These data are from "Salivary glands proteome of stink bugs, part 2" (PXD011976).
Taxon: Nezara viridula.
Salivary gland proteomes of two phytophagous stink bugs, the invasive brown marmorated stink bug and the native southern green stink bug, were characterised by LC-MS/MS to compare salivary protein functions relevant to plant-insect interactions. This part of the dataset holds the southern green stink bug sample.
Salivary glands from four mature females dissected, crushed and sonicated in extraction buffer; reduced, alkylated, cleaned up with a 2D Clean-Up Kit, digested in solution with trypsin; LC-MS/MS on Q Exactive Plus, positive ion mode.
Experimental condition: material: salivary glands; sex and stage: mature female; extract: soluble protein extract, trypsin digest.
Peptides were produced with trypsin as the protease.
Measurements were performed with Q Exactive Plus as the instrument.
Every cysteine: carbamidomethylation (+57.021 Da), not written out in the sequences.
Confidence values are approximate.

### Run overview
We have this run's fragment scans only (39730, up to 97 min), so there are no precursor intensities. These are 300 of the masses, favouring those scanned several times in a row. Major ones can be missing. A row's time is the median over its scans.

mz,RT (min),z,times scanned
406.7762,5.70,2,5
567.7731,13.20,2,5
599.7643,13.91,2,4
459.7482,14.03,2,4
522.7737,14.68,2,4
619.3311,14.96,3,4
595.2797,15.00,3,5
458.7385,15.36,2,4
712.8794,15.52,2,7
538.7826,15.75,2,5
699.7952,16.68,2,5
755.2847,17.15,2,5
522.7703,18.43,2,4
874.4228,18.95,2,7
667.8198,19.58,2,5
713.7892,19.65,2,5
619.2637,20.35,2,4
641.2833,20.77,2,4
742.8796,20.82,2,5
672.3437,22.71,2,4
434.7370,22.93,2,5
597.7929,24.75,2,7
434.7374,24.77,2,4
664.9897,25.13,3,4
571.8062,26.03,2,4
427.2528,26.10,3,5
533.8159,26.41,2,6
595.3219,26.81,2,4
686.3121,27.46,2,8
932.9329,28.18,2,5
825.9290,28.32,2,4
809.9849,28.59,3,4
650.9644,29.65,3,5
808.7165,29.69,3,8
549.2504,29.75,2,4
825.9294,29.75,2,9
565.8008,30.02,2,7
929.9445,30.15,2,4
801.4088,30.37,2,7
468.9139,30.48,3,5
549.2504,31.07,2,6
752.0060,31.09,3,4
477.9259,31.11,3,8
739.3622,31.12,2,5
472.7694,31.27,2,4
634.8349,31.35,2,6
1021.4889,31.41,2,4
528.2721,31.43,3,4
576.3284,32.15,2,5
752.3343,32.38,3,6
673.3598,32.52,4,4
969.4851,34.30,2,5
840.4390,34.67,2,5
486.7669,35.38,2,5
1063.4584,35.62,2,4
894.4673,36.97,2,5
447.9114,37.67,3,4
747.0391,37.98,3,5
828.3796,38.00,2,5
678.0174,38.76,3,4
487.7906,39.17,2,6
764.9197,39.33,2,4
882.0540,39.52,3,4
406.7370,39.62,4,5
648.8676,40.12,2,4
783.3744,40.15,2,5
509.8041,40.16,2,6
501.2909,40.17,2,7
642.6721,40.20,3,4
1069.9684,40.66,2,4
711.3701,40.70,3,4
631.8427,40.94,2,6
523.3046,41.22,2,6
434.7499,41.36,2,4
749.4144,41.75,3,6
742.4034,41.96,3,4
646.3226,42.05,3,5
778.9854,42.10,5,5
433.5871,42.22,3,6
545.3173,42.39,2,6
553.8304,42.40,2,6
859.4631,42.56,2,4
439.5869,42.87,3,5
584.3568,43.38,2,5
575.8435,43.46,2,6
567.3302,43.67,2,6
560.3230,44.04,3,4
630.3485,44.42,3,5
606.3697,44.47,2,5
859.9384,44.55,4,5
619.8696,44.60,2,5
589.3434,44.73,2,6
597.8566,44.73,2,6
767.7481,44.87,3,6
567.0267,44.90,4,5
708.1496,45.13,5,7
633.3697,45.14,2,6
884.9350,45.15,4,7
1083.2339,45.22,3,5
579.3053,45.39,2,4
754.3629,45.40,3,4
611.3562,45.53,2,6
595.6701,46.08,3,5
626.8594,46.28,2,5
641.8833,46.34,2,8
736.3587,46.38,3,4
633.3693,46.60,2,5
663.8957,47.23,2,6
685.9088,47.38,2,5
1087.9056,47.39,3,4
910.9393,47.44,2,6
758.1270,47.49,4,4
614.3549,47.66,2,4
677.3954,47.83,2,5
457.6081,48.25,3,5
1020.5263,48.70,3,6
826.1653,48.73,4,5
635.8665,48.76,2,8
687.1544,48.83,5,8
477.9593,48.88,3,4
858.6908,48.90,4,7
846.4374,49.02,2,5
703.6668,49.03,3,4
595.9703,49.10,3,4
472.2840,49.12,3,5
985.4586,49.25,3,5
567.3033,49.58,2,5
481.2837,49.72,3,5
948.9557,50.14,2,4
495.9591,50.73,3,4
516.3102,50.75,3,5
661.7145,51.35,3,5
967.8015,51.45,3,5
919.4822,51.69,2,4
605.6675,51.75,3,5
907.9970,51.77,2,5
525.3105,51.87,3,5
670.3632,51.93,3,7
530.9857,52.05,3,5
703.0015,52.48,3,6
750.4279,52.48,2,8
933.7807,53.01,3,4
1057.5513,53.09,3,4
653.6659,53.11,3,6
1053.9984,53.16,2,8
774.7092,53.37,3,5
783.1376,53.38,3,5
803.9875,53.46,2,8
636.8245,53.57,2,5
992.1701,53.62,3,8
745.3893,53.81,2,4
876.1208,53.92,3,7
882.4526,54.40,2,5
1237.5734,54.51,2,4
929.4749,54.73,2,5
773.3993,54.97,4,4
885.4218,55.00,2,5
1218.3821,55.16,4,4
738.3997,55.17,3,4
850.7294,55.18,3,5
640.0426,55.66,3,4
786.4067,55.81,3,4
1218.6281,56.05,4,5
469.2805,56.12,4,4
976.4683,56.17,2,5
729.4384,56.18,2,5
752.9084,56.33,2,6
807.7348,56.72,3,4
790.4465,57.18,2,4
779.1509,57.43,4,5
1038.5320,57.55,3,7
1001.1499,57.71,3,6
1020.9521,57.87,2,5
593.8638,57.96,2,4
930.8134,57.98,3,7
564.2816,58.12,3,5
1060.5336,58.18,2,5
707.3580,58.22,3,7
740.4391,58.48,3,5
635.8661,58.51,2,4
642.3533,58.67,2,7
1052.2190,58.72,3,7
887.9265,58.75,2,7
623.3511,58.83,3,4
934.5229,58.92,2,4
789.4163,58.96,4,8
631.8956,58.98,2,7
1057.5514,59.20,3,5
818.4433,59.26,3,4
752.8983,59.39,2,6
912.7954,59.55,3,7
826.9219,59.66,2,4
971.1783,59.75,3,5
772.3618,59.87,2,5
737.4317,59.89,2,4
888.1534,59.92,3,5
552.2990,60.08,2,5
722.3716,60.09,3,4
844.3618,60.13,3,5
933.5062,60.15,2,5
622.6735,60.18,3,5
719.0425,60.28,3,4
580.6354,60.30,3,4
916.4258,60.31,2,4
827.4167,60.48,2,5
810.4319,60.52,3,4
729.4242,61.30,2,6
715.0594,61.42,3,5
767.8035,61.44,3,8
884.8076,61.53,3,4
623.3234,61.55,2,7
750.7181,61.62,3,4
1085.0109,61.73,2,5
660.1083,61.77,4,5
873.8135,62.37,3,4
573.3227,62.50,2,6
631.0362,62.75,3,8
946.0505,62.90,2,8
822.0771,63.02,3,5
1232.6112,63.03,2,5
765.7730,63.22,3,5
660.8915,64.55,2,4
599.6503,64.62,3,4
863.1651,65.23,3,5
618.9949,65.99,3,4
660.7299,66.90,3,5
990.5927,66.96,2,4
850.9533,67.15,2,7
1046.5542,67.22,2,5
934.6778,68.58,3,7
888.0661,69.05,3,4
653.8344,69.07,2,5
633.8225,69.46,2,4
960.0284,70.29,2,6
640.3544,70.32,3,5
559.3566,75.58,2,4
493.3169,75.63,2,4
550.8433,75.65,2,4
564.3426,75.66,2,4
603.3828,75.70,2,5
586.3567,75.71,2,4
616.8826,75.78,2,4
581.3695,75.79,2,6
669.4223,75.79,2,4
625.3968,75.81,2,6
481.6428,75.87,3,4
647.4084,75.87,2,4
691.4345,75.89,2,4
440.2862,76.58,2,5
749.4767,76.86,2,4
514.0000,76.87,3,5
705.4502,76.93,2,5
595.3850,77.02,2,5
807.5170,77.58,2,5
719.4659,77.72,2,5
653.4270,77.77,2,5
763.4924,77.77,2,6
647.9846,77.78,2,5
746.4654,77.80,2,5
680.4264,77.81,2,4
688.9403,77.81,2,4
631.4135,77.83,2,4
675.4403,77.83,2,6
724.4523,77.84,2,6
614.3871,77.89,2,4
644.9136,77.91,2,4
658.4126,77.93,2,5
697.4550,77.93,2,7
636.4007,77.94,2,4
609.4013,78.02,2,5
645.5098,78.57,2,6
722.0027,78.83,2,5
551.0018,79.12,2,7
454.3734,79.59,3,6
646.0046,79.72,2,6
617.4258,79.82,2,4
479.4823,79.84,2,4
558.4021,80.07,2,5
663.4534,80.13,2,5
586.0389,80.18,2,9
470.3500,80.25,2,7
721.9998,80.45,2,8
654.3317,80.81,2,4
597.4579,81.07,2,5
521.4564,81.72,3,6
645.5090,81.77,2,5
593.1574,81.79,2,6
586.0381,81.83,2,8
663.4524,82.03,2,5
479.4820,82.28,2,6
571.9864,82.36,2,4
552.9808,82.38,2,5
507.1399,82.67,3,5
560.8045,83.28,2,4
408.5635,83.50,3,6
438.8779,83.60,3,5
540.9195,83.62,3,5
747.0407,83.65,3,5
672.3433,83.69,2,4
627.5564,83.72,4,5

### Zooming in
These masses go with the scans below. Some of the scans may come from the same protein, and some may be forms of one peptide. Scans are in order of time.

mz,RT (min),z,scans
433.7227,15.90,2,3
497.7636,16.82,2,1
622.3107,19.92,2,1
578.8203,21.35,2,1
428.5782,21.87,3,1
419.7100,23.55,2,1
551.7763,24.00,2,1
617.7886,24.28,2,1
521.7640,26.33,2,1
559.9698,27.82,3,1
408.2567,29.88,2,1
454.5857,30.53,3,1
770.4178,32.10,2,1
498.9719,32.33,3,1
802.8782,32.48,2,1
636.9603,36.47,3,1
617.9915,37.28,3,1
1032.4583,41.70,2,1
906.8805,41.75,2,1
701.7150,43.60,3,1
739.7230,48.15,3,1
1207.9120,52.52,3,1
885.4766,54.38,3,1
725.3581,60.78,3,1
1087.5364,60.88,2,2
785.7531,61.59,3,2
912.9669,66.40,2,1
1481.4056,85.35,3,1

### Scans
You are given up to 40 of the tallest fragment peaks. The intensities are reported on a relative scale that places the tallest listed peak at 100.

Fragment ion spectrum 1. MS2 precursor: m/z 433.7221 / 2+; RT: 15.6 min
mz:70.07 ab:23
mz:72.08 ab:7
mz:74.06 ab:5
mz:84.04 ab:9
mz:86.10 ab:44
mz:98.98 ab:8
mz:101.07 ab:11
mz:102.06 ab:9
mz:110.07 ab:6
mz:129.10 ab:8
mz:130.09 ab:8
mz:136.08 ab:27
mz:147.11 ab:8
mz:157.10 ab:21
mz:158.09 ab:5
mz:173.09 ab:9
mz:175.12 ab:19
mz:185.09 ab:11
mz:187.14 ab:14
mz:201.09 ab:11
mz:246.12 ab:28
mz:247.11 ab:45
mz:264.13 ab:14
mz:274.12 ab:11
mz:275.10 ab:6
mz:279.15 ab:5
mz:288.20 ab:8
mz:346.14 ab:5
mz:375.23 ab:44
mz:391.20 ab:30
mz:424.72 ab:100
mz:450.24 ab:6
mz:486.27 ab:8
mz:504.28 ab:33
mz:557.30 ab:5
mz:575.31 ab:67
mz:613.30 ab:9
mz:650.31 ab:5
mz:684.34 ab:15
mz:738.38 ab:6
Leading candidate: QYAESLR (confident, 99%)
Peaks accounted for: 424.72 is precursor-H2O++, 575.31 is y5, 375.23 is y3, 86.10 is imm(L/I), 504.28 is y4, 136.08 is imm(Y), 175.12 is y1, 264.13 is a2, 274.12 is b2-H2O, 101.07 is a1, 201.09 is internal-AE, 102.06 is imm(E), 84.04 is imm(E-H2O), 173.09 is internal-AE-CO, 486.27 is y4-H2O, 288.20 is y2, 738.38 is y6, 275.10 is b2-NH3, 346.14 is b3-NH3, 279.15 is y5-H2O++, 557.30 is y5-H2O, 158.09 is y1-NH3

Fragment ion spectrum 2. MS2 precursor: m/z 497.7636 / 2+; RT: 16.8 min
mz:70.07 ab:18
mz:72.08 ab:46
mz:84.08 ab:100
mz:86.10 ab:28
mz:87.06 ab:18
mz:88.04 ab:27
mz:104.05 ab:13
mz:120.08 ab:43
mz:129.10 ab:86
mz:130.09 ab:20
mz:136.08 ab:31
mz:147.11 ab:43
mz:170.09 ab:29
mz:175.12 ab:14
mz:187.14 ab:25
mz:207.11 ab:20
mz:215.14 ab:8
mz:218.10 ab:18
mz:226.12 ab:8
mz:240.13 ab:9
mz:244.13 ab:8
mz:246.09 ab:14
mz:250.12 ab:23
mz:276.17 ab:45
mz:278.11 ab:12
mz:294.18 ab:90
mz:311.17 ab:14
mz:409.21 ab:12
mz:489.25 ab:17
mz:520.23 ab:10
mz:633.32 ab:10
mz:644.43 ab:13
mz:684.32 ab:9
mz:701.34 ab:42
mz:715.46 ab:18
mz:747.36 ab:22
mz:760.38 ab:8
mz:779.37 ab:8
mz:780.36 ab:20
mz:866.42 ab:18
Leading candidate: KDQTIDFK (confident, 99%)
Peaks accounted for: 84.08 is imm(K-NH3), 294.18 is y2, 129.10 is y1-H2O, 120.08 is imm(F), 147.11 is y1, 701.34 is b6, 86.10 is imm(L/I), 88.04 is imm(D), 130.09 is y1-NH3, 866.42 is y7, 489.25 is precursor-NH3++, 409.21 is y3, 684.32 is b6-NH3, 226.12 is b2-H2O, 244.13 is b2

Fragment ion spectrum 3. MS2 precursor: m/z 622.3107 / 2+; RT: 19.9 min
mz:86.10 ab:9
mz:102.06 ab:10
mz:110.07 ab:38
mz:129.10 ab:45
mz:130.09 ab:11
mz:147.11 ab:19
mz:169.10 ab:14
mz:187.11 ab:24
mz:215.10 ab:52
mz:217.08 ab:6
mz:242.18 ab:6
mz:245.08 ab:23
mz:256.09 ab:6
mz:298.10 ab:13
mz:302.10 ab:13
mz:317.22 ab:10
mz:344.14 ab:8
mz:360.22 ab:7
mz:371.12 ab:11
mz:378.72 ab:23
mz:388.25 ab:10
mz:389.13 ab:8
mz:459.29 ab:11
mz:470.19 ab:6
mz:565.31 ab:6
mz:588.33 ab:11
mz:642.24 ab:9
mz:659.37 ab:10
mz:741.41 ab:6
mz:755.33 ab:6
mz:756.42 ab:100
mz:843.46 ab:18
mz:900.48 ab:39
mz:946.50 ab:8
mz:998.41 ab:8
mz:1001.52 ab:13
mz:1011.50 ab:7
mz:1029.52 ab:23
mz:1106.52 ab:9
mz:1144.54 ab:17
Leading candidate: VDEGSPAEAAGLK (confident, 99%)
Peaks accounted for: 756.42 is y8, 215.10 is b2, 129.10 is y1-H2O, 900.48 is y10, 187.11 is a2, 245.08 is internal-DE, 1029.52 is y11, 378.72 is y8++, 147.11 is y1, 843.46 is y9, 1144.54 is y12, 169.10 is internal-PA, 302.10 is internal-DEG, 459.29 is y5, 588.33 is y6, 130.09 is y1-NH3, 317.22 is y3, 388.25 is y4, 102.06 is imm(E), 659.37 is y7, 86.10 is imm(L/I), 344.14 is b3, 389.13 is internal-DEGS, 1011.50 is y11-H2O, 217.08 is internal-DE-CO, 242.18 is y2-H2O, 470.19 is b5-H2O

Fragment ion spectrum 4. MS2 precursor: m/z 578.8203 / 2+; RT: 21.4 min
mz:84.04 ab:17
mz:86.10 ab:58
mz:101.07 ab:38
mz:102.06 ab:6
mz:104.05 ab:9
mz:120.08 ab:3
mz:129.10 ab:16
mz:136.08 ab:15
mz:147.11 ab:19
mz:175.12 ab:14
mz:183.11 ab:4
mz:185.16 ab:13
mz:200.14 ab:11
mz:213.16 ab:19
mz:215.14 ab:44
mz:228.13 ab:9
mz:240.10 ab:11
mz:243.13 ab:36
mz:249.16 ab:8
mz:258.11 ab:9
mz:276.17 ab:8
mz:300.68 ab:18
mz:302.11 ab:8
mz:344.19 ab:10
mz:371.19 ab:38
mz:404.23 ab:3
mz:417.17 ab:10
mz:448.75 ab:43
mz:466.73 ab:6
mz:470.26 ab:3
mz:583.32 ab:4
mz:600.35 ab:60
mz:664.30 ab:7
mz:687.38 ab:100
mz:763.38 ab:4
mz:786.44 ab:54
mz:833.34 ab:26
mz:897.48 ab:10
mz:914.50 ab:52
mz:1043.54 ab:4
Leading candidate: LEQVSPNLTR (confident, 99%)
Peaks accounted for: 687.38 is y6, 600.35 is y5, 86.10 is imm(L/I), 786.44 is y7, 914.50 is y8, 215.14 is a2, 448.75 is y8-H2O++, 101.07 is imm(Q), 371.19 is b3, 243.13 is b2, 300.68 is y5++, 84.04 is imm(E-H2O), 175.12 is y1, 200.14 is internal-QV-CO, 240.10 is internal-EQ-H2O, 897.48 is y8-NH3, 344.19 is y6++, 258.11 is internal-EQ, 228.13 is internal-QV, 276.17 is y2, 102.06 is imm(E), 583.32 is y5-NH3, 1043.54 is y9, 470.26 is b4

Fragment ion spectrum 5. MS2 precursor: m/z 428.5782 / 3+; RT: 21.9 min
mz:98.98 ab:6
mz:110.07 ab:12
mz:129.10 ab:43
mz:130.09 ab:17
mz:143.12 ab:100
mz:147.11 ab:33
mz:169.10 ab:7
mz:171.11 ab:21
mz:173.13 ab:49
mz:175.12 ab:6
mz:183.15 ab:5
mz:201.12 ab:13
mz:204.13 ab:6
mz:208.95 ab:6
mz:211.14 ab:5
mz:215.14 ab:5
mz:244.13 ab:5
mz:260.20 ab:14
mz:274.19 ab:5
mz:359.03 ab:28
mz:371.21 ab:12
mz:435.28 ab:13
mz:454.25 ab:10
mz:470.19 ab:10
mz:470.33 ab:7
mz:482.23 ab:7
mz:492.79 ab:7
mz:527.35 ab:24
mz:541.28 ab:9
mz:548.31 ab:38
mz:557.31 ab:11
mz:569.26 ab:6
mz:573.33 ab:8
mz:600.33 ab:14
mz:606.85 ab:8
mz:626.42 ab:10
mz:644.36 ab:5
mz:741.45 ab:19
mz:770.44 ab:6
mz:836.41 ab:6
Leading candidate: AVEDKDVGPLIK (confident, 99%)
Peaks accounted for: 143.12 is a2, 129.10 is y1-H2O, 548.31 is y10-H2O++, 147.11 is y1, 527.35 is y5, 171.11 is b2, 741.45 is y7, 130.09 is y1-NH3, 260.20 is y2, 435.28 is y8++, 557.31 is y10++, 626.42 is y6, 606.85 is y11++, 470.33 is y4, 492.79 is y9++, 183.15 is internal-PL-CO, 244.13 is internal-DK, 211.14 is internal-PL

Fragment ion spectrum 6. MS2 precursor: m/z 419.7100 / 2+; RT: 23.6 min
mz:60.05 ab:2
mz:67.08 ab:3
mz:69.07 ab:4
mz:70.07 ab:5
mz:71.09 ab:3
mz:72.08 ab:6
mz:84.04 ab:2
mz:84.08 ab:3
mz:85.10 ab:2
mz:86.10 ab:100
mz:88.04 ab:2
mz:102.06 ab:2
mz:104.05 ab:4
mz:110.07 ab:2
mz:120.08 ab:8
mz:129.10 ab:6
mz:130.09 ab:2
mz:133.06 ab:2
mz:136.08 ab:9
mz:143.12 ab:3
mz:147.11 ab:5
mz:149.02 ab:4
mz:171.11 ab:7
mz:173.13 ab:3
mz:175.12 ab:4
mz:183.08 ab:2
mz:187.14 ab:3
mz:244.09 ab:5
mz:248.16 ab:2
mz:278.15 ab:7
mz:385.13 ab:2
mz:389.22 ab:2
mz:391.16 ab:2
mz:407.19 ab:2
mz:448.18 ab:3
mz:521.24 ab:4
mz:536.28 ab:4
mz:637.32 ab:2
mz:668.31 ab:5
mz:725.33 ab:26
Leading candidate: IGFNEMK (confident, 99%)
Peaks accounted for: 86.10 is imm(L/I), 725.33 is y6, 120.08 is imm(F), 171.11 is b2, 278.15 is y2, 129.10 is y1-H2O, 147.11 is y1, 668.31 is y5, 244.09 is internal-NE, 104.05 is imm(M), 521.24 is y4, 448.18 is internal-GFNE, 143.12 is a2, 84.08 is imm(K-NH3), 130.09 is y1-NH3, 391.16 is internal-FNE, 84.04 is imm(E-H2O), 102.06 is imm(E), 407.19 is y3

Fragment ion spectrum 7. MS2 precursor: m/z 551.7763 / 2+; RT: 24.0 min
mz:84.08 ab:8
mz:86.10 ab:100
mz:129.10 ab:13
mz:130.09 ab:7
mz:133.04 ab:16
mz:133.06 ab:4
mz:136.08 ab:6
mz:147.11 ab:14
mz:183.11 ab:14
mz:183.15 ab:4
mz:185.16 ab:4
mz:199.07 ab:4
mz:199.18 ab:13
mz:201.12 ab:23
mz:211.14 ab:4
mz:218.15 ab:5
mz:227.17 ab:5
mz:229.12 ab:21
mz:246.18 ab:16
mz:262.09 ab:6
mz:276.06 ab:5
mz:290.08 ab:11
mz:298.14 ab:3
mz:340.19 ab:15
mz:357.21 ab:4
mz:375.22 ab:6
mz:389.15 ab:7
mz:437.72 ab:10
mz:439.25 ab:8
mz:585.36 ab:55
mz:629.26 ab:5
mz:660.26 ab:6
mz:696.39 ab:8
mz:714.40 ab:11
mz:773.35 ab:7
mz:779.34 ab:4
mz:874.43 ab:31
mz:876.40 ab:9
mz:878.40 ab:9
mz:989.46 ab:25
Leading candidate: LDCEPLEVK (confident, 99%)
Peaks accounted for: 86.10 is imm(L/I), 585.36 is y5, 874.43 is y7, 989.46 is y8, 201.12 is a2, 229.12 is b2, 133.04 is imm(C(cam)), 246.18 is y2, 340.19 is internal-EPL, 147.11 is y1, 129.10 is y1-H2O, 290.08 is internal-CE, 714.40 is y6, 437.72 is y7++, 696.39 is y6-H2O, 439.25 is internal-PLEV, 84.08 is imm(K-NH3), 389.15 is b3, 130.09 is y1-NH3, 375.22 is y3, 262.09 is internal-CE-CO, 276.06 is internal-DC, 211.14 is internal-PL, 357.21 is y3-H2O, 183.15 is internal-PL-CO

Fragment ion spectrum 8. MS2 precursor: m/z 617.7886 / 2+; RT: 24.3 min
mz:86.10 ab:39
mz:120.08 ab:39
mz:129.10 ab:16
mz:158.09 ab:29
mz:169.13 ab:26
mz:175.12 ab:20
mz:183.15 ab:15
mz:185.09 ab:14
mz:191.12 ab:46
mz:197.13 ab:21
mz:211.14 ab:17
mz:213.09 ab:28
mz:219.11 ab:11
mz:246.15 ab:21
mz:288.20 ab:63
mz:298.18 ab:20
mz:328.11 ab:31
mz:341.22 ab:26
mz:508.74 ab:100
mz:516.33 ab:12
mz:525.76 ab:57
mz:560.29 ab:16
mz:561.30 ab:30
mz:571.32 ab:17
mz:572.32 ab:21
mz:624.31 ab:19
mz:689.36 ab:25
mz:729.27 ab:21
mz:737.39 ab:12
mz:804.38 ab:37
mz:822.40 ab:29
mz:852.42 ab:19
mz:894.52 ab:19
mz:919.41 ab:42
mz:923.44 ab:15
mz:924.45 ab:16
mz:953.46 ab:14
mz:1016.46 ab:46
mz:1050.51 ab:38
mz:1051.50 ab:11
Leading candidate: AFPDDGAGTDLR (confident, 99%)
Peaks accounted for: 508.74 is y10++, 288.20 is y2, 1016.46 is y10, 191.12 is a2, 919.41 is y9, 86.10 is imm(L/I), 120.08 is imm(F), 804.38 is y8, 328.11 is internal-PDD, 561.30 is y5, 158.09 is y1-NH3, 213.09 is internal-PD, 689.36 is y7, 175.12 is y1, 185.09 is internal-PD-CO, 219.11 is b2

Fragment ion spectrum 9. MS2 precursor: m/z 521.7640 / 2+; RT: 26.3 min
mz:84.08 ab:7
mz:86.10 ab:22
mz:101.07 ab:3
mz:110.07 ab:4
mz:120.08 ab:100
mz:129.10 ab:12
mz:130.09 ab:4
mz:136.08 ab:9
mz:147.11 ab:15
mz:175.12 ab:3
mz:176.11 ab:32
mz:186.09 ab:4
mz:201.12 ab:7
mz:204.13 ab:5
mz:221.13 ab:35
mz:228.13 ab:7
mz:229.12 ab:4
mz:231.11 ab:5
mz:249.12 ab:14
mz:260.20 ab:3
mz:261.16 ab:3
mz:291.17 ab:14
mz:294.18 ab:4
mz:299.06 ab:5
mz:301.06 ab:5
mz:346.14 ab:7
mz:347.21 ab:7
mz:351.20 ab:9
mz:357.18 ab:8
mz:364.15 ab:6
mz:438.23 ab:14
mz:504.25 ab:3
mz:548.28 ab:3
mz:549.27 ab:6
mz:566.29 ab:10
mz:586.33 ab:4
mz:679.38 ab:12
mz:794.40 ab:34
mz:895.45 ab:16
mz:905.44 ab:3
Leading candidate: FTDIQFSGK (confident, 99%)
Peaks accounted for: 120.08 is imm(F), 221.13 is a2, 794.40 is y7, 86.10 is imm(L/I), 895.45 is y8, 147.11 is y1, 438.23 is y4, 249.12 is b2, 291.17 is y3, 129.10 is y1-H2O, 679.38 is y6, 566.29 is y5, 357.18 is internal-DIQ, 346.14 is b3-H2O, 84.08 is imm(K-NH3), 201.12 is internal-DI-CO, 364.15 is b3, 549.27 is y5-NH3, 231.11 is b2-H2O, 204.13 is y2, 130.09 is y1-NH3, 229.12 is internal-DI, 548.28 is y5-H2O, 101.07 is imm(Q), 504.25 is internal-DIQF

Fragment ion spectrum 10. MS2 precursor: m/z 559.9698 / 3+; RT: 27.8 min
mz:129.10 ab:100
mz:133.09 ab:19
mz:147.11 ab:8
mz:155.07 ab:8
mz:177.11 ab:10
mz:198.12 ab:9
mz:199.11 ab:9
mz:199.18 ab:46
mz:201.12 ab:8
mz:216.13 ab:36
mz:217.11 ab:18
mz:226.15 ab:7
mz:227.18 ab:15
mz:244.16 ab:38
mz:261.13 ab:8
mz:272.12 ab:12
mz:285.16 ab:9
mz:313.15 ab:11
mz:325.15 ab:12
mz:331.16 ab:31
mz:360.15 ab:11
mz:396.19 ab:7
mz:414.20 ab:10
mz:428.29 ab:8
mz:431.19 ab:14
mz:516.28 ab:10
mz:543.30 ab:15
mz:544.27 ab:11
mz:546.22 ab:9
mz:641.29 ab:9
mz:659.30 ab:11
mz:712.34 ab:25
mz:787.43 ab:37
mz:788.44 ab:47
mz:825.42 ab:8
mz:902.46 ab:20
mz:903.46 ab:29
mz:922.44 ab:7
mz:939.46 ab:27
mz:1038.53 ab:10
Leading candidate: IIEVNAVNIANENHK (confident, 99%)
Peaks accounted for: 129.10 is y1-H2O, 199.18 is a2, 939.46 is y8, 712.34 is y6, 227.18 is b2, 414.20 is internal-EVNA, 1038.53 is y9, 285.16 is internal-VNA, 641.29 is y5, 147.11 is y1, 825.42 is y7, 922.44 is y8-NH3
Likely also present: SKDPFDALPK/2 at m/z 559.30, with 216.13 is b2, 244.16 is y2, 331.16 is b3, 428.29 is y4, 787.43 is y7, 902.46 is y8

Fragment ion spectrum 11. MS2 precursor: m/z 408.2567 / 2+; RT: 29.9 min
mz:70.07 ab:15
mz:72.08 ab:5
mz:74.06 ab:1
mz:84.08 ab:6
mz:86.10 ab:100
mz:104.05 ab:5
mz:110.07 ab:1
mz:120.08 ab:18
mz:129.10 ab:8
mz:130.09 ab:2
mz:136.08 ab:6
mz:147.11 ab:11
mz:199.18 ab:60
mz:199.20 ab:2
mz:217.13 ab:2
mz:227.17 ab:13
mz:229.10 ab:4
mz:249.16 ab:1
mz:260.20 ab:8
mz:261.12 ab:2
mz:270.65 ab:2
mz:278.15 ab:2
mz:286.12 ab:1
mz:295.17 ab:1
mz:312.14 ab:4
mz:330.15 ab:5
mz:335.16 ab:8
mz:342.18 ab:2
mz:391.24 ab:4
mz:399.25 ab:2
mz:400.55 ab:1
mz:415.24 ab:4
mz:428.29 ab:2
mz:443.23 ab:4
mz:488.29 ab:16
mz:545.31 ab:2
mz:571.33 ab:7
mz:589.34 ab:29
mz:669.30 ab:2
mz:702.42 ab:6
Leading candidate: LITPMLK (confident, 99%)
Peaks accounted for: 86.10 is imm(L/I), 199.18 is a2, 589.34 is y5, 488.29 is y4, 70.07 is imm(P), 227.17 is b2, 147.11 is y1, 260.20 is y2, 129.10 is y1-H2O, 571.33 is y5-H2O, 84.08 is imm(K-NH3), 702.42 is y6, 330.15 is internal-TPM, 104.05 is imm(M), 443.23 is internal-ITPM, 229.10 is internal-PM, 391.24 is y3, 312.14 is internal-TPM-H2O, 130.09 is y1-NH3, 342.18 is internal-PML, 399.25 is precursor-H2O++, 74.06 is imm(T), 295.17 is y5++

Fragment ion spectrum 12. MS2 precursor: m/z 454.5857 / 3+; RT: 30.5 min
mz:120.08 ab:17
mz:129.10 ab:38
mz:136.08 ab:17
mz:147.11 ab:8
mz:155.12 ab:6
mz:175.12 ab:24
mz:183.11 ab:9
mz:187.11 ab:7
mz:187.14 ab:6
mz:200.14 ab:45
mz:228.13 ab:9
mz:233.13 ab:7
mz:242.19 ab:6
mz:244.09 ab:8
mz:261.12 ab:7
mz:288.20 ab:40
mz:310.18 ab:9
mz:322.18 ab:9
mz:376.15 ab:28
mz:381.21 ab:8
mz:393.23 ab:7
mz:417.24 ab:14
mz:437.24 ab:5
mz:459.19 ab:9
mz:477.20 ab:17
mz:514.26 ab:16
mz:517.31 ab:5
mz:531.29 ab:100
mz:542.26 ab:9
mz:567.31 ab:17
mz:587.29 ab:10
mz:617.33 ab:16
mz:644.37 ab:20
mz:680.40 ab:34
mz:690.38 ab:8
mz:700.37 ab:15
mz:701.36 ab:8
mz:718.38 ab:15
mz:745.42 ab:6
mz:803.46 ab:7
Leading candidate: KLPYDTLNEIR (confident, 99%)
Peaks accounted for: 531.29 is y4, 200.14 is internal-LN-CO, 288.20 is y2, 376.15 is internal-PYD, 175.12 is y1, 644.37 is y5, 477.20 is internal-PYDT, 136.08 is imm(Y), 617.33 is b5, 514.26 is y4-NH3, 700.37 is b6-H2O, 718.38 is b6, 417.24 is y3, 228.13 is internal-LN, 244.09 is internal-NE, 690.38 is a6, 233.13 is internal-PY-CO, 261.12 is internal-PY, 242.19 is b2, 745.42 is y6

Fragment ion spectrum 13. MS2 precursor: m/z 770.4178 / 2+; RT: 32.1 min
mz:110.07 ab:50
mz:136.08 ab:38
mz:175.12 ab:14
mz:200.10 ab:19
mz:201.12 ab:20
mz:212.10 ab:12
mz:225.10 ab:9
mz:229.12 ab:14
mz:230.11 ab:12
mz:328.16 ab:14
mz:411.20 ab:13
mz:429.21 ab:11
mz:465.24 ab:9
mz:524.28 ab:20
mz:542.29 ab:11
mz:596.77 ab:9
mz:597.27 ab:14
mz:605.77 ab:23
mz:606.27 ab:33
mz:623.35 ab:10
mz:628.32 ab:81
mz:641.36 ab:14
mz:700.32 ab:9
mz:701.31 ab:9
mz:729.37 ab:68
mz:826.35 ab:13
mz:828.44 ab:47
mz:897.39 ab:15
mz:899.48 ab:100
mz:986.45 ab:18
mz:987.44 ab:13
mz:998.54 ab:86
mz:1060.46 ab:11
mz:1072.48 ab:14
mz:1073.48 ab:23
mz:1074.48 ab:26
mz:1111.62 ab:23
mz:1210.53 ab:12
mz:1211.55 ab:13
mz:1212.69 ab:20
Leading candidate: AQQTLVAVTPPGMAR (confident, 99%)
Peaks accounted for: 899.48 is y9, 998.54 is y10, 628.32 is y6, 729.37 is y7, 828.44 is y8, 1111.62 is y11, 201.12 is internal-VT, 524.28 is b5-H2O, 200.10 is b2, 641.36 is b6, 328.16 is b3, 175.12 is y1, 411.20 is b4-H2O, 212.10 is internal-QT-H2O, 230.11 is internal-QT, 429.21 is b4, 542.29 is b5, 623.35 is b6-H2O

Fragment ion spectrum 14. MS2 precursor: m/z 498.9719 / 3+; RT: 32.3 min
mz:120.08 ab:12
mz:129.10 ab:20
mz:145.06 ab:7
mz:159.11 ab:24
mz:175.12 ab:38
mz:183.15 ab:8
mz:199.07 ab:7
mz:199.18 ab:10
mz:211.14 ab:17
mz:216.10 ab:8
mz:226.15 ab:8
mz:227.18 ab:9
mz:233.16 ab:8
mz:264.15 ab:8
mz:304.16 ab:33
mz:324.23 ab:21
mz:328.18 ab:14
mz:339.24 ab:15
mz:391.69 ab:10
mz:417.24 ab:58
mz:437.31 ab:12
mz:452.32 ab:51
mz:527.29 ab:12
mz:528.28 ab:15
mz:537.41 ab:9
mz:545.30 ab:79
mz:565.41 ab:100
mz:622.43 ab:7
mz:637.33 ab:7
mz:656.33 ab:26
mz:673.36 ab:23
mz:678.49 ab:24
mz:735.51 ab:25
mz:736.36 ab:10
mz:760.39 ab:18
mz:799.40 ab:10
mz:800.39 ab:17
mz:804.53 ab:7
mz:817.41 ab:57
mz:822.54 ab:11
Leading candidate: KPLIILGSQQLER (confident, 99%)
Peaks accounted for: 565.41 is b5, 545.30 is y4, 417.24 is y3, 817.41 is y7, 452.32 is b4, 175.12 is y1, 304.16 is y2, 656.33 is y5-NH3, 735.51 is b7, 678.49 is b6, 673.36 is y5, 324.23 is internal-PLI, 760.39 is y6, 211.14 is internal-PL, 800.39 is y7-NH3, 528.28 is y4-NH3, 339.24 is b3, 328.18 is y5-H2O++, 527.29 is y4-H2O, 437.31 is internal-PLII, 822.54 is b8, 199.18 is internal-LI-CO, 799.40 is y7-H2O, 537.41 is a5, 227.18 is internal-LI, 216.10 is internal-SQ, 183.15 is internal-PL-CO, 226.15 is b2, 264.15 is y4-H2O++, 145.06 is internal-GS, 804.53 is b8-H2O

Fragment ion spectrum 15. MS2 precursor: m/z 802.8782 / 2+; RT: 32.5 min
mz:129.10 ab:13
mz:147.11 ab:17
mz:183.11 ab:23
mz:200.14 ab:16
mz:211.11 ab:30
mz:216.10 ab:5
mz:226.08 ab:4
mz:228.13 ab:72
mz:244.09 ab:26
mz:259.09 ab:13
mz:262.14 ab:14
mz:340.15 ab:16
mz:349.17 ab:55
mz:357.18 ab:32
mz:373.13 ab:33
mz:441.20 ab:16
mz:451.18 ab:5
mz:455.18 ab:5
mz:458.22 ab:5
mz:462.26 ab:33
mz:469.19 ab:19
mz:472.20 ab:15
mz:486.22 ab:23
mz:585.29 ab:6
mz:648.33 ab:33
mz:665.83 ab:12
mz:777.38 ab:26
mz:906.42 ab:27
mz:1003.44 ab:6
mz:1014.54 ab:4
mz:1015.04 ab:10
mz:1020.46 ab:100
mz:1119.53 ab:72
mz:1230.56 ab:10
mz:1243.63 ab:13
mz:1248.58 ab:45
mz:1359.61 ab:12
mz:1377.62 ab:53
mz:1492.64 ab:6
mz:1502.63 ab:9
Leading candidate: LNEEVNEEWLSDK (confident, 99%)
Peaks accounted for: 1020.46 is y8, 1119.53 is y9, 228.13 is b2, 349.17 is y3, 1377.62 is y11, 1248.58 is y10, 648.33 is y5, 462.26 is y4, 373.13 is internal-NEE, 357.18 is b3, 211.11 is b2-NH3, 906.42 is y7, 777.38 is y6, 244.09 is internal-NE, 486.22 is b4, 469.19 is b4-NH3, 147.11 is y1, 340.15 is b3-NH3, 200.14 is a2, 472.20 is internal-NEEV, 262.14 is y2, 129.10 is y1-H2O, 259.09 is internal-EE, 1359.61 is y11-H2O, 1230.56 is y10-H2O, 1003.44 is y8-NH3, 585.29 is b5, 458.22 is a4, 216.10 is internal-NE-CO, 226.08 is internal-NE-H2O

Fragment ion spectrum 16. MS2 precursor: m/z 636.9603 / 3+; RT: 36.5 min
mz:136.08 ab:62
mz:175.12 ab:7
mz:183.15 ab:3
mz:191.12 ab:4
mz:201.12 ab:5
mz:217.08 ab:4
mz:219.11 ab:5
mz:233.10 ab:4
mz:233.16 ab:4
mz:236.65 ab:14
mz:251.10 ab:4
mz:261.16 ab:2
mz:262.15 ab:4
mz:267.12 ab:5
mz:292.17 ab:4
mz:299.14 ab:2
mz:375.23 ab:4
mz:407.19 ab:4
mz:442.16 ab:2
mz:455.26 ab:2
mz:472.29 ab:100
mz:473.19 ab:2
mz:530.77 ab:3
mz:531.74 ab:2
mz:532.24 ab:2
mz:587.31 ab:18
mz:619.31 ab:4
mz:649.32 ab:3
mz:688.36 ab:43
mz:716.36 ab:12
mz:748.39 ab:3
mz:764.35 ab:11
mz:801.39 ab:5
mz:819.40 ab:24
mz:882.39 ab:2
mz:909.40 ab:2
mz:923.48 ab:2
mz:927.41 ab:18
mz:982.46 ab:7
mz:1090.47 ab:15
Leading candidate: YKDLEDYYMTDPISR (confident, 99%)
Peaks accounted for: 472.29 is y4, 136.08 is imm(Y), 688.36 is y6, 819.40 is y7, 927.41 is b7, 587.31 is y5, 1090.47 is b8, 236.65 is y4++, 764.35 is b6, 175.12 is y1, 982.46 is y8, 801.39 is y7-H2O, 201.12 is internal-IS, 375.23 is y3, 262.15 is y2, 217.08 is internal-TD, 407.19 is b3, 292.17 is b2, 233.10 is internal-MT, 649.32 is b5, 473.19 is internal-DLED, 909.40 is b7-H2O, 455.26 is y4-NH3, 442.16 is internal-DYY

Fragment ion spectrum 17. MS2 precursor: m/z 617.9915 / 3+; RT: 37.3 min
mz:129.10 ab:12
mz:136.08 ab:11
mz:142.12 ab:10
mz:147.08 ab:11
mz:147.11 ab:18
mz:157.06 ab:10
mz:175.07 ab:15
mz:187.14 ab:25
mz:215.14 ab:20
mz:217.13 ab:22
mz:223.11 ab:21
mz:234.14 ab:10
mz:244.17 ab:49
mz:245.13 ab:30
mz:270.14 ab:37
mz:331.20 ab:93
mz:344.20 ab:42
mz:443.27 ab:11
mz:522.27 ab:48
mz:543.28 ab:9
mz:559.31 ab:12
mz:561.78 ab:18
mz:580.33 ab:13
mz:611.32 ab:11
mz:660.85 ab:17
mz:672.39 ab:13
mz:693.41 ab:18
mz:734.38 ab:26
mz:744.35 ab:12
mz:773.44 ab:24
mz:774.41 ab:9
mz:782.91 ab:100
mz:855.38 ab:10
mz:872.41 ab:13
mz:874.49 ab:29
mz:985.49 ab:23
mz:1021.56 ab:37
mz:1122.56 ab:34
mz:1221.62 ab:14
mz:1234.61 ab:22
Leading candidate: SSLPFVVHLQNSPDPSK (confident, 99%)
Peaks accounted for: 782.91 is y14++, 331.20 is y3, 522.27 is y14+++, 344.20 is internal-PFV, 270.14 is b3-H2O, 1122.56 is y10, 245.13 is internal-PF, 734.38 is y13++, 985.49 is y9, 217.13 is internal-PF-CO, 147.11 is y1, 693.41 is internal-PFVVHL, 561.78 is y10++, 660.85 is y12++, 175.07 is b2, 1221.62 is y11, 872.41 is y8, 744.35 is y7, 129.10 is y1-H2O, 611.32 is y11++, 147.08 is a2, 443.27 is internal-PFVV, 234.14 is y2, 157.06 is b2-H2O, 855.38 is y8-NH3, 543.28 is y5
Likely also present: LTFTTLTVDPK/2 at m/z 618.35, with 215.14 is b2, 244.17 is y2, 559.31 is y5, 672.39 is y6, 773.44 is y7, 874.49 is y8, 1021.56 is y9

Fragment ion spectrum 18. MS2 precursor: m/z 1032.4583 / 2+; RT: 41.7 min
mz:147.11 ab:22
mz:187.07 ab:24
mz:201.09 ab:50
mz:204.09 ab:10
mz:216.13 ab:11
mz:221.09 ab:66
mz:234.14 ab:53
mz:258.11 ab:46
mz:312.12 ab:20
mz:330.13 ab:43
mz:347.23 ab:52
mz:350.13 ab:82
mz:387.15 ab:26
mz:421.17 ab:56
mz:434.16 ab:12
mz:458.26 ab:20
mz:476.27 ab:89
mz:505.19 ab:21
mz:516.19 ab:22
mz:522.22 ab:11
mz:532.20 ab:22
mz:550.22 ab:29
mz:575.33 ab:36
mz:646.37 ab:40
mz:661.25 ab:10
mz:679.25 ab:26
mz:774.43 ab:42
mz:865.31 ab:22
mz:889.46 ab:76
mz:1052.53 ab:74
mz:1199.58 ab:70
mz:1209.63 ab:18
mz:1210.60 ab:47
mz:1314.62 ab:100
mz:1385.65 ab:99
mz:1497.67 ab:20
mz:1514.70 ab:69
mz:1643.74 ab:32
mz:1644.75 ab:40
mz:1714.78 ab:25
Leading candidate: YGEAEEAN[Deamidated]FYDQAVELSK (confident, 99%)
Peaks accounted for: 1314.62 is y11, 1385.65 is y12, 476.27 is y4, 350.13 is b3, 889.46 is y8, 1052.53 is y9, 1199.58 is y10, 1514.70 is y13, 221.09 is b2, 421.17 is b4, 234.14 is y2, 347.23 is y3, 201.09 is internal-EA, 258.11 is internal-GEA, 330.13 is internal-EAE, 774.43 is y7, 646.37 is y6, 1644.75 is y14 isotope, 575.33 is y5, 1643.74 is y14, 550.22 is b5, 679.25 is b6, 387.15 is internal-GEAE, 1714.78 is y15, 187.07 is internal-GE, 147.11 is y1, 532.20 is b5-H2O, 865.31 is b8, 1497.67 is y13-NH3, 312.12 is internal-EAE-H2O, 458.26 is y4-H2O, 522.22 is a5, 216.13 is y2-H2O, 661.25 is b6-H2O

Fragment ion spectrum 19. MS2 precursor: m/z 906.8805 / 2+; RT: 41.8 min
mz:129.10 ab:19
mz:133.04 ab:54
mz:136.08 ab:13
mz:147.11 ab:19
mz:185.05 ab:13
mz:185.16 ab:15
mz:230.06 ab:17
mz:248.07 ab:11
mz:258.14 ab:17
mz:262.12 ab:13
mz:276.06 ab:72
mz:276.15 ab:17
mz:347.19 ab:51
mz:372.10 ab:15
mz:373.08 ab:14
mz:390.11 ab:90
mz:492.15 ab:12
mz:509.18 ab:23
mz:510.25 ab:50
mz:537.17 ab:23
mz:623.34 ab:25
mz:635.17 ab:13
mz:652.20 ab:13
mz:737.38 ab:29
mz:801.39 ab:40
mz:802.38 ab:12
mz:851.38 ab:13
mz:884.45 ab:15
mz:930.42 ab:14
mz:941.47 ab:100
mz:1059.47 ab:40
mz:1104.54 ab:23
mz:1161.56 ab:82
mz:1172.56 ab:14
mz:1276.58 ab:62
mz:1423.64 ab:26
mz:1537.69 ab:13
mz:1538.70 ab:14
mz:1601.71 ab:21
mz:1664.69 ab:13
Leading candidate: CDNFDGYGFNLYAEK (confident, 99%)
Peaks accounted for: 941.47 is y8, 390.11 is b3, 1161.56 is y10, 276.06 is b2, 1276.58 is y11, 133.04 is a1, 347.19 is y3, 510.25 is y4, 737.38 is y6, 1423.64 is y12, 623.34 is y5, 537.17 is b4, 509.18 is a4, 1104.54 is y9, 129.10 is y1-H2O, 147.11 is y1, 276.15 is y2, 258.14 is y2-H2O, 884.45 is y7, 372.10 is b3-H2O, 1538.70 is y13 isotope, 373.08 is b3-NH3, 262.12 is internal-NF, 635.17 is b5-NH3, 136.08 is imm(Y), 1537.69 is y13, 652.20 is b5, 248.07 is a2

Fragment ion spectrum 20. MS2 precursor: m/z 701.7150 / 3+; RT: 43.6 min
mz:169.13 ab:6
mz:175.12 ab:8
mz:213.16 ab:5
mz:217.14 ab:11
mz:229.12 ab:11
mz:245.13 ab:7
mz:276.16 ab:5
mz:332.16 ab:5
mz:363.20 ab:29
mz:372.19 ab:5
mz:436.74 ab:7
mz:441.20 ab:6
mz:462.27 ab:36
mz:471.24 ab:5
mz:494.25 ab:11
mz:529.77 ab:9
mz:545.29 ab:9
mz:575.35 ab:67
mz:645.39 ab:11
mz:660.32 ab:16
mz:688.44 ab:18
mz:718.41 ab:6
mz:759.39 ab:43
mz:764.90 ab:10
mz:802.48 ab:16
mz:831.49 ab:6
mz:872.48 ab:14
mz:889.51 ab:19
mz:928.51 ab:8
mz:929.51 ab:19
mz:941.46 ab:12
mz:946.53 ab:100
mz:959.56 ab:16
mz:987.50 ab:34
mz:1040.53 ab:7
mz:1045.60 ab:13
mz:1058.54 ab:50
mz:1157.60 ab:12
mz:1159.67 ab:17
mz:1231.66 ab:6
Leading candidate: KTESVDVLDAVGSNIIVSTR (confident, 99%)
Peaks accounted for: 946.53 is y9, 575.35 is y5, 1058.54 is b10, 759.39 is b7, 462.27 is y4, 987.50 is b9, 363.20 is y3, 889.51 is y8, 929.51 is y9-NH3, 688.44 is y6, 802.48 is y7, 660.32 is b6, 872.48 is b8, 1045.60 is y10, 1157.60 is b11, 229.12 is internal-LD, 494.25 is b9++, 764.90 is b15++, 545.29 is b5, 529.77 is b10++, 928.51 is y9-H2O, 175.12 is y1, 436.74 is b8++, 1040.53 is b10-H2O, 1231.66 is y12, 276.16 is y2, 372.19 is internal-GSNI, 213.16 is internal-VL

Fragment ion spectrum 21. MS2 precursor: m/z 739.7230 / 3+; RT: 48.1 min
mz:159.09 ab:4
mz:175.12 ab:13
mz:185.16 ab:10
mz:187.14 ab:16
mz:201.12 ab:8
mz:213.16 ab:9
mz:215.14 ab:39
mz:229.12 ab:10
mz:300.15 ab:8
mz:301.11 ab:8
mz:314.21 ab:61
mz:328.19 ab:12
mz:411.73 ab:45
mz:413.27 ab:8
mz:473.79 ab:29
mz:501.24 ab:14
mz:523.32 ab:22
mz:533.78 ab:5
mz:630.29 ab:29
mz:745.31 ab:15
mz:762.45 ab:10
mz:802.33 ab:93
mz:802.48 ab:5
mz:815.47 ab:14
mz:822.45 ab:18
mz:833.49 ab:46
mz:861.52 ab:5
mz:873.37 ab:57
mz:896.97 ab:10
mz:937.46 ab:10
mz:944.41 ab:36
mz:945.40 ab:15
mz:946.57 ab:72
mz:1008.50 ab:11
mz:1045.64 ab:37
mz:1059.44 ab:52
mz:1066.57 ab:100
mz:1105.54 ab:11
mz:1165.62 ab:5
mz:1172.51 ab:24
Leading candidate: ALPHVTTLLVIDAAGDEYYR (confident, 99%)
Peaks accounted for: 802.33 is y6, 946.57 is b9, 873.37 is y7, 1059.44 is y9, 833.49 is b8, 215.14 is internal-TL, 1045.64 is b10, 944.41 is y8, 473.79 is b9++, 630.29 is y4, 1172.51 is y10, 523.32 is b10++, 187.14 is internal-TL-CO, 745.31 is y5, 501.24 is y3, 815.47 is b8-H2O, 175.12 is y1, 328.19 is internal-VID, 1008.50 is y18-NH3++, 229.12 is internal-ID, 185.16 is internal-LV-CO, 213.16 is internal-LV, 300.15 is internal-IDA, 201.12 is internal-VT

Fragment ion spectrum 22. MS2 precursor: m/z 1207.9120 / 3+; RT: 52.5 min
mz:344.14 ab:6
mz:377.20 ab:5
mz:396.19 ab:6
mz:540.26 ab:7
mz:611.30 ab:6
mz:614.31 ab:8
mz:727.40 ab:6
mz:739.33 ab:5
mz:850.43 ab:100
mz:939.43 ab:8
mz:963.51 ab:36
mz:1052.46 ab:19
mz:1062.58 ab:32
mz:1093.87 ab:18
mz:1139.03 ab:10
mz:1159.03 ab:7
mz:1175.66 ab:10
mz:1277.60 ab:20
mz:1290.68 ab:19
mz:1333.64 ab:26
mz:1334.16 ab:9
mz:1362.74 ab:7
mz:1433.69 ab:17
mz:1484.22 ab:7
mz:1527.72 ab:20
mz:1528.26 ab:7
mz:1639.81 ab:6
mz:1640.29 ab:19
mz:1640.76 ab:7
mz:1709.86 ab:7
Leading candidate: DDLPQSTTVIYLGSHGDN[Deamidated]GASMADIVLPAAAYTEK (probable, 90%)
Peaks accounted for: 850.43 is y8, 963.51 is y9, 1062.58 is y10, 1290.68 is y12, 1175.66 is y11, 939.43 is b9-H2O, 540.26 is y4, 1639.81 is y32++, 344.14 is b3, 611.30 is y5, 739.33 is b7-H2O, 377.20 is y3

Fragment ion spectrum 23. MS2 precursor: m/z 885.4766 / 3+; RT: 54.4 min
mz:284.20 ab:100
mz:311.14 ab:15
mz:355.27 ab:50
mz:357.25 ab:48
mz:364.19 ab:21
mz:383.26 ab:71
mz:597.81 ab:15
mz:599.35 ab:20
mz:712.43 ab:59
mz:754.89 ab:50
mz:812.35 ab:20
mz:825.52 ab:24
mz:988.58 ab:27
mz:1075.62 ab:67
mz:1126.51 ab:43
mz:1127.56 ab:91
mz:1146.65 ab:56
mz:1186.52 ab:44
Leading candidate: LGLVPEGQASGNASNLASYILNQPIK (probable, 90%)
Peaks accounted for: 284.20 is b3, 383.26 is b4, 1075.62 is y9, 712.43 is y6, 1146.65 is y10, 355.27 is a4, 357.25 is y3, 988.58 is y8, 825.52 is y7, 364.19 is internal-SYI, 599.35 is y5

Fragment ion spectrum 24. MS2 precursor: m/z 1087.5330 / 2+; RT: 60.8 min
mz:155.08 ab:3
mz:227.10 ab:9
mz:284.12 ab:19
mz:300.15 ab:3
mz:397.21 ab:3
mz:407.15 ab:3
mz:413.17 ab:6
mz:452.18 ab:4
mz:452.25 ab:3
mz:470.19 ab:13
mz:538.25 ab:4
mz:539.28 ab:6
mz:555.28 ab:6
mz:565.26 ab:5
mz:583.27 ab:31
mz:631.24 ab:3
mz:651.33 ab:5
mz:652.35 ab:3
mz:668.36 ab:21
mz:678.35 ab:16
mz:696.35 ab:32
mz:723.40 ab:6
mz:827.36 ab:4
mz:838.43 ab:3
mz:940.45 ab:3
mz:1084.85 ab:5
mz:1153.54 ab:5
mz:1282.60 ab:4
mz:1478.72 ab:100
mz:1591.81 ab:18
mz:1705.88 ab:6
Leading candidate: GPEGELLPVEWEDALSFASK (confident, 99%)
Peaks accounted for: 1478.72 is y13, 696.35 is b7, 583.27 is b6, 668.36 is a7, 284.12 is b3, 1591.81 is y14, 678.35 is b7-H2O, 470.19 is b5, 227.10 is internal-PE, 555.28 is a6, 413.17 is internal-PEGE, 723.40 is y7, 539.28 is y5, 565.26 is b6-H2O, 1153.54 is y10, 452.18 is b5-H2O, 1282.60 is y11, 838.43 is y8, 155.08 is b2, 300.15 is internal-GEL, 452.25 is y4

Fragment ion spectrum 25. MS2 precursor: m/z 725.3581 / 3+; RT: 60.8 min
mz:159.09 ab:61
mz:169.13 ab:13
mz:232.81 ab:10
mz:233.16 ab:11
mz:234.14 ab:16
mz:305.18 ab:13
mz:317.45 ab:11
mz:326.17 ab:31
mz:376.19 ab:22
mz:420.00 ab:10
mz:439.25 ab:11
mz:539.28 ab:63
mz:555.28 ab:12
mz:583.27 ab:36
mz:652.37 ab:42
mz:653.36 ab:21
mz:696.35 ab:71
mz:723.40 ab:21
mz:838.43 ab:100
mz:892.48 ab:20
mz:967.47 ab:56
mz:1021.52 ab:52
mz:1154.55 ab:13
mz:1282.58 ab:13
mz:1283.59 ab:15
The same neutral mass as scan 24, at another charge and at about the same time. Shared peaks include that scan's b6, b7, y5, y7, y8 and y11.
Leading candidate: GPEGELLPVEWEDALSFASK (confident, 99%)
Peaks accounted for: 838.43 is y8, 696.35 is b7, 539.28 is y5, 159.09 is imm(W), 967.47 is y9, 1021.52 is b10, 652.37 is y6, 583.27 is b6, 326.17 is internal-PVE, 723.40 is y7, 892.48 is b9, 234.14 is y2, 1282.58 is y11, 305.18 is y3, 555.28 is a6, 439.25 is internal-LPVE

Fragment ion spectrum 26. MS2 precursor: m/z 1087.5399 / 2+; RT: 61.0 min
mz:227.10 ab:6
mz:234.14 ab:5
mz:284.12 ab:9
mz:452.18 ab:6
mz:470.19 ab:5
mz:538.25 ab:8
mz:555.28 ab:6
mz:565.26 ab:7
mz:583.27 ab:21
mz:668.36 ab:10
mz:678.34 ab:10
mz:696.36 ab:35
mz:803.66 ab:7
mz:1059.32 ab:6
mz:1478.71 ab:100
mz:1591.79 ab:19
The same neutral mass as scan 25, at another charge and at about the same time. The peaks in common include that scan's b6, b7 and y2.
Leading candidate: GPEGELLPVEWEDALSFASK (probable, 90%)
Peaks accounted for: 1478.71 is y13, 696.36 is b7, 583.27 is b6, 1591.79 is y14, 668.36 is a7, 678.34 is b7-H2O, 284.12 is b3, 565.26 is b6-H2O, 452.18 is b5-H2O, 227.10 is internal-PE, 555.28 is a6, 470.19 is b5, 234.14 is y2

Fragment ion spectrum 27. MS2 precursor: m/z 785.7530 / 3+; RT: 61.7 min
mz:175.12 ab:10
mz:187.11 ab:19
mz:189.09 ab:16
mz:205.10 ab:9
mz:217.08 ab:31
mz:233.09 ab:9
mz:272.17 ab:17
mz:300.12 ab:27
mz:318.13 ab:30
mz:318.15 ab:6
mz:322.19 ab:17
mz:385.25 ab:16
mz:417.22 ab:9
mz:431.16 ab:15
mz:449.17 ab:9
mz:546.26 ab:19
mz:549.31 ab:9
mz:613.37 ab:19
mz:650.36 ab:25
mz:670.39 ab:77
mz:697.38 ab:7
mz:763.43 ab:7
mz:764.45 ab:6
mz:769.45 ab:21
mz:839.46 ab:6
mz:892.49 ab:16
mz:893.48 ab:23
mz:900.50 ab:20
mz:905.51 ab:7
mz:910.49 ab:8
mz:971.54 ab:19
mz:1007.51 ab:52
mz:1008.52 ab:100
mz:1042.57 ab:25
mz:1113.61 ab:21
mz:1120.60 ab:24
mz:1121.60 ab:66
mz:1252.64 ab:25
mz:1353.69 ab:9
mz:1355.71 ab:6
Leading candidate: SVMVEPGTTVLQAAAMVGVEIPR (confident, 99%)
Peaks accounted for: 670.39 is y6, 1042.57 is y10, 769.45 is y7, 1113.61 is y11, 900.50 is y8, 187.11 is b2, 546.26 is b5, 971.54 is y9, 613.37 is y5, 272.17 is y2, 385.25 is y3, 175.12 is y1, 417.22 is b4, 905.51 is y18++
Likely also present: SETMIDELTNIFR/2 at m/z 784.89, with 217.08 is b2, 318.13 is b3, 322.19 is y2, 449.17 is b4, 549.31 is y4, 650.36 is y5, 892.49 is y7, 1007.51 is y8, 1120.60 is y9

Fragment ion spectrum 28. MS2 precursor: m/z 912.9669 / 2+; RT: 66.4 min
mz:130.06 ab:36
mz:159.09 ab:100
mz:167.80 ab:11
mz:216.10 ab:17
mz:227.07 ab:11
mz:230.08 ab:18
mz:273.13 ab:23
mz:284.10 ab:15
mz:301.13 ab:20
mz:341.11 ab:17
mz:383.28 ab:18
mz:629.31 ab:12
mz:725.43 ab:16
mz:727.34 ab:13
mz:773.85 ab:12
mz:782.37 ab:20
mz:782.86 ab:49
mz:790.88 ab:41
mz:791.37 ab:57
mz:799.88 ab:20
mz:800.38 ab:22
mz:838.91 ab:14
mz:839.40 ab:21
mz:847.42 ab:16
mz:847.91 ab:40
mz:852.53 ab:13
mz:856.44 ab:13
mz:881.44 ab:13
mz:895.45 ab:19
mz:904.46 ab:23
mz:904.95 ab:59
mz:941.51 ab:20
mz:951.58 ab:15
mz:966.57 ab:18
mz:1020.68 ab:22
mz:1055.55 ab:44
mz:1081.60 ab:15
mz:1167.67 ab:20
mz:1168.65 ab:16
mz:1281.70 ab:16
Leading candidate: unknown

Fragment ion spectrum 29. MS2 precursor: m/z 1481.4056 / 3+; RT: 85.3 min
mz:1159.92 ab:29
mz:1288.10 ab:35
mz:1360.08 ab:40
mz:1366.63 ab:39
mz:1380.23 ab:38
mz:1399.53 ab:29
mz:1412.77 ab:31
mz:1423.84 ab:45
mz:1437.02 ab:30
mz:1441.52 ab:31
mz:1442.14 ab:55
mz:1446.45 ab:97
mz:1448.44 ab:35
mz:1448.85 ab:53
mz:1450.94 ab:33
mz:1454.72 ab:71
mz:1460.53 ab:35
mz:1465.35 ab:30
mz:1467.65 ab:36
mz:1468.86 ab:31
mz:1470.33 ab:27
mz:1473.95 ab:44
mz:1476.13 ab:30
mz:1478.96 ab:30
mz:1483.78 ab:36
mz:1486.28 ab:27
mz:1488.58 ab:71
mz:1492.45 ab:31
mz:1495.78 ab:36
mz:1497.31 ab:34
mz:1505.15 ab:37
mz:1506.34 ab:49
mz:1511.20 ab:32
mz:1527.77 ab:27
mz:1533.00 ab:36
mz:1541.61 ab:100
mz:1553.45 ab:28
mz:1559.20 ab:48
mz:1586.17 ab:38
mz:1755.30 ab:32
Leading candidate: unknown

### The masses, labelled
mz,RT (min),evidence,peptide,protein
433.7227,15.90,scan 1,QYAESLR,PDZ domain-containing protein (A0A9P0EEW2)
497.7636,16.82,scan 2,KDQTIDFK,PDZ domain-containing protein (A0A9P0EEW2)
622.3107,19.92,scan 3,VDEGSPAEAAGLK,PDZ domain-containing protein (A0A9P0EEW2)
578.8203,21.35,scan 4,LEQVSPNLTR,"NADH-ubiquinone oxidoreductase 75 kDa subunit, mitochondrial (A0A9P0HPD1)"
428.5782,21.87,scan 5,AVEDKDVGPLIK,"NADH-ubiquinone oxidoreductase 75 kDa subunit, mitochondrial (A0A9P0HPD1)"
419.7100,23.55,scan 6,IGFNEMK,PDZ domain-containing protein (A0A9P0EEW2)
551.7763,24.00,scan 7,LDCEPLEVK,"NADH-ubiquinone oxidoreductase 75 kDa subunit, mitochondrial (A0A9P0HPD1)"
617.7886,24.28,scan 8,AFPDDGAGTDLR,"NADH-ubiquinone oxidoreductase 75 kDa subunit, mitochondrial (A0A9P0HPD1)"
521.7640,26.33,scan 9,FTDIQFSGK,"NADH-ubiquinone oxidoreductase 75 kDa subunit, mitochondrial (A0A9P0HPD1)"
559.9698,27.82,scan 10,IIEVNAVNIANENHK,PDZ domain-containing protein (A0A9P0EEW2)
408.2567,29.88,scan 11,LITPMLK,"NADH-ubiquinone oxidoreductase 75 kDa subunit, mitochondrial (A0A9P0HPD1)"
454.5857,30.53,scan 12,KLPYDTLNEIR,"NADH-ubiquinone oxidoreductase 75 kDa subunit, mitochondrial (A0A9P0HPD1)"
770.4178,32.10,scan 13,AQQTLVAVTPPGMAR,"NADH-ubiquinone oxidoreductase 75 kDa subunit, mitochondrial (A0A9P0HPD1)"
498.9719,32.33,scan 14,KPLIILGSQQLER,"NADH-ubiquinone oxidoreductase 75 kDa subunit, mitochondrial (A0A9P0HPD1)"
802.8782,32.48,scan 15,LNEEVNEEWLSDK,"NADH-ubiquinone oxidoreductase 75 kDa subunit, mitochondrial (A0A9P0HPD1)"
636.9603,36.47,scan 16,YKDLEDYYMTDPISR,"NADH-ubiquinone oxidoreductase 75 kDa subunit, mitochondrial (A0A9P0HPD1)"
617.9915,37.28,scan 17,SSLPFVVHLQNSPDPSK,PDZ domain-containing protein (A0A9P0EEW2)
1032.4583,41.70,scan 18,YGEAEEAN[Deamidated]FYDQAVELSK,"NADH-ubiquinone oxidoreductase 75 kDa subunit, mitochondrial (A0A9P0HPD1)"
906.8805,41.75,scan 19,CDNFDGYGFNLYAEK,PDZ domain-containing protein (A0A9P0EEW2)
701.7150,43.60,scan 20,KTESVDVLDAVGSNIIVSTR,"NADH-ubiquinone oxidoreductase 75 kDa subunit, mitochondrial (A0A9P0HPD1)"
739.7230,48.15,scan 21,ALPHVTTLLVIDAAGDEYYR,PDZ domain-containing protein (A0A9P0EEW2)
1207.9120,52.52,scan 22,DDLPQSTTVIYLGSHGDN[Deamidated]GASMADIVLPAAAYTEK,"NADH-ubiquinone oxidoreductase 75 kDa subunit, mitochondrial (A0A9P0HPD1)"
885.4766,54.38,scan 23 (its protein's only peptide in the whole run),LGLVPEGQASGNASNLASYILNQPIK,Uroporphyrinogen-III synthase (A0A9P0HKH5) (rests on one peptide)
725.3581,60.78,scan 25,GPEGELLPVEWEDALSFASK,"NADH-ubiquinone oxidoreductase 75 kDa subunit, mitochondrial (A0A9P0HPD1)"
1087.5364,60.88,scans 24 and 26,GPEGELLPVEWEDALSFASK,"NADH-ubiquinone oxidoreductase 75 kDa subunit, mitochondrial (A0A9P0HPD1)"
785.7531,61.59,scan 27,SVMVEPGTTVLQAAAMVGVEIPR,"NADH-ubiquinone oxidoreductase 75 kDa subunit, mitochondrial (A0A9P0HPD1)"
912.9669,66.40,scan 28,unlabelled,-
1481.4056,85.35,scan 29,unlabelled,-

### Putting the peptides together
- Scans 1, 2, 3, 6, 10, 17, 19 and 21: 8 peptides of PDZ domain-containing protein (NEZAVI_LOCUS4292, A0A9P0EEW2). These scans cover residues 6-12, 19-33, 43-55, 60-74, 82-101, 109-132 and 207-214 of its 223 residues.
- Scans 4, 5, 7, 8, 9, 11, 12, 13, 14, 15, 16, 18, 20, 22, 24, 25, 26 and 27: 16 peptides of NADH-ubiquinone oxidoreductase 75 kDa subunit, mitochondrial (NEZAVI_LOCUS13768, A0A9P0HPD1). These scans cover residues 42-64, 155-163, 165-176, 253-272, 283-295, 308-334, 376-387, 476-488, 561-595, 606-620, 636-646, 649-676 and 682-705 of its 731 residues.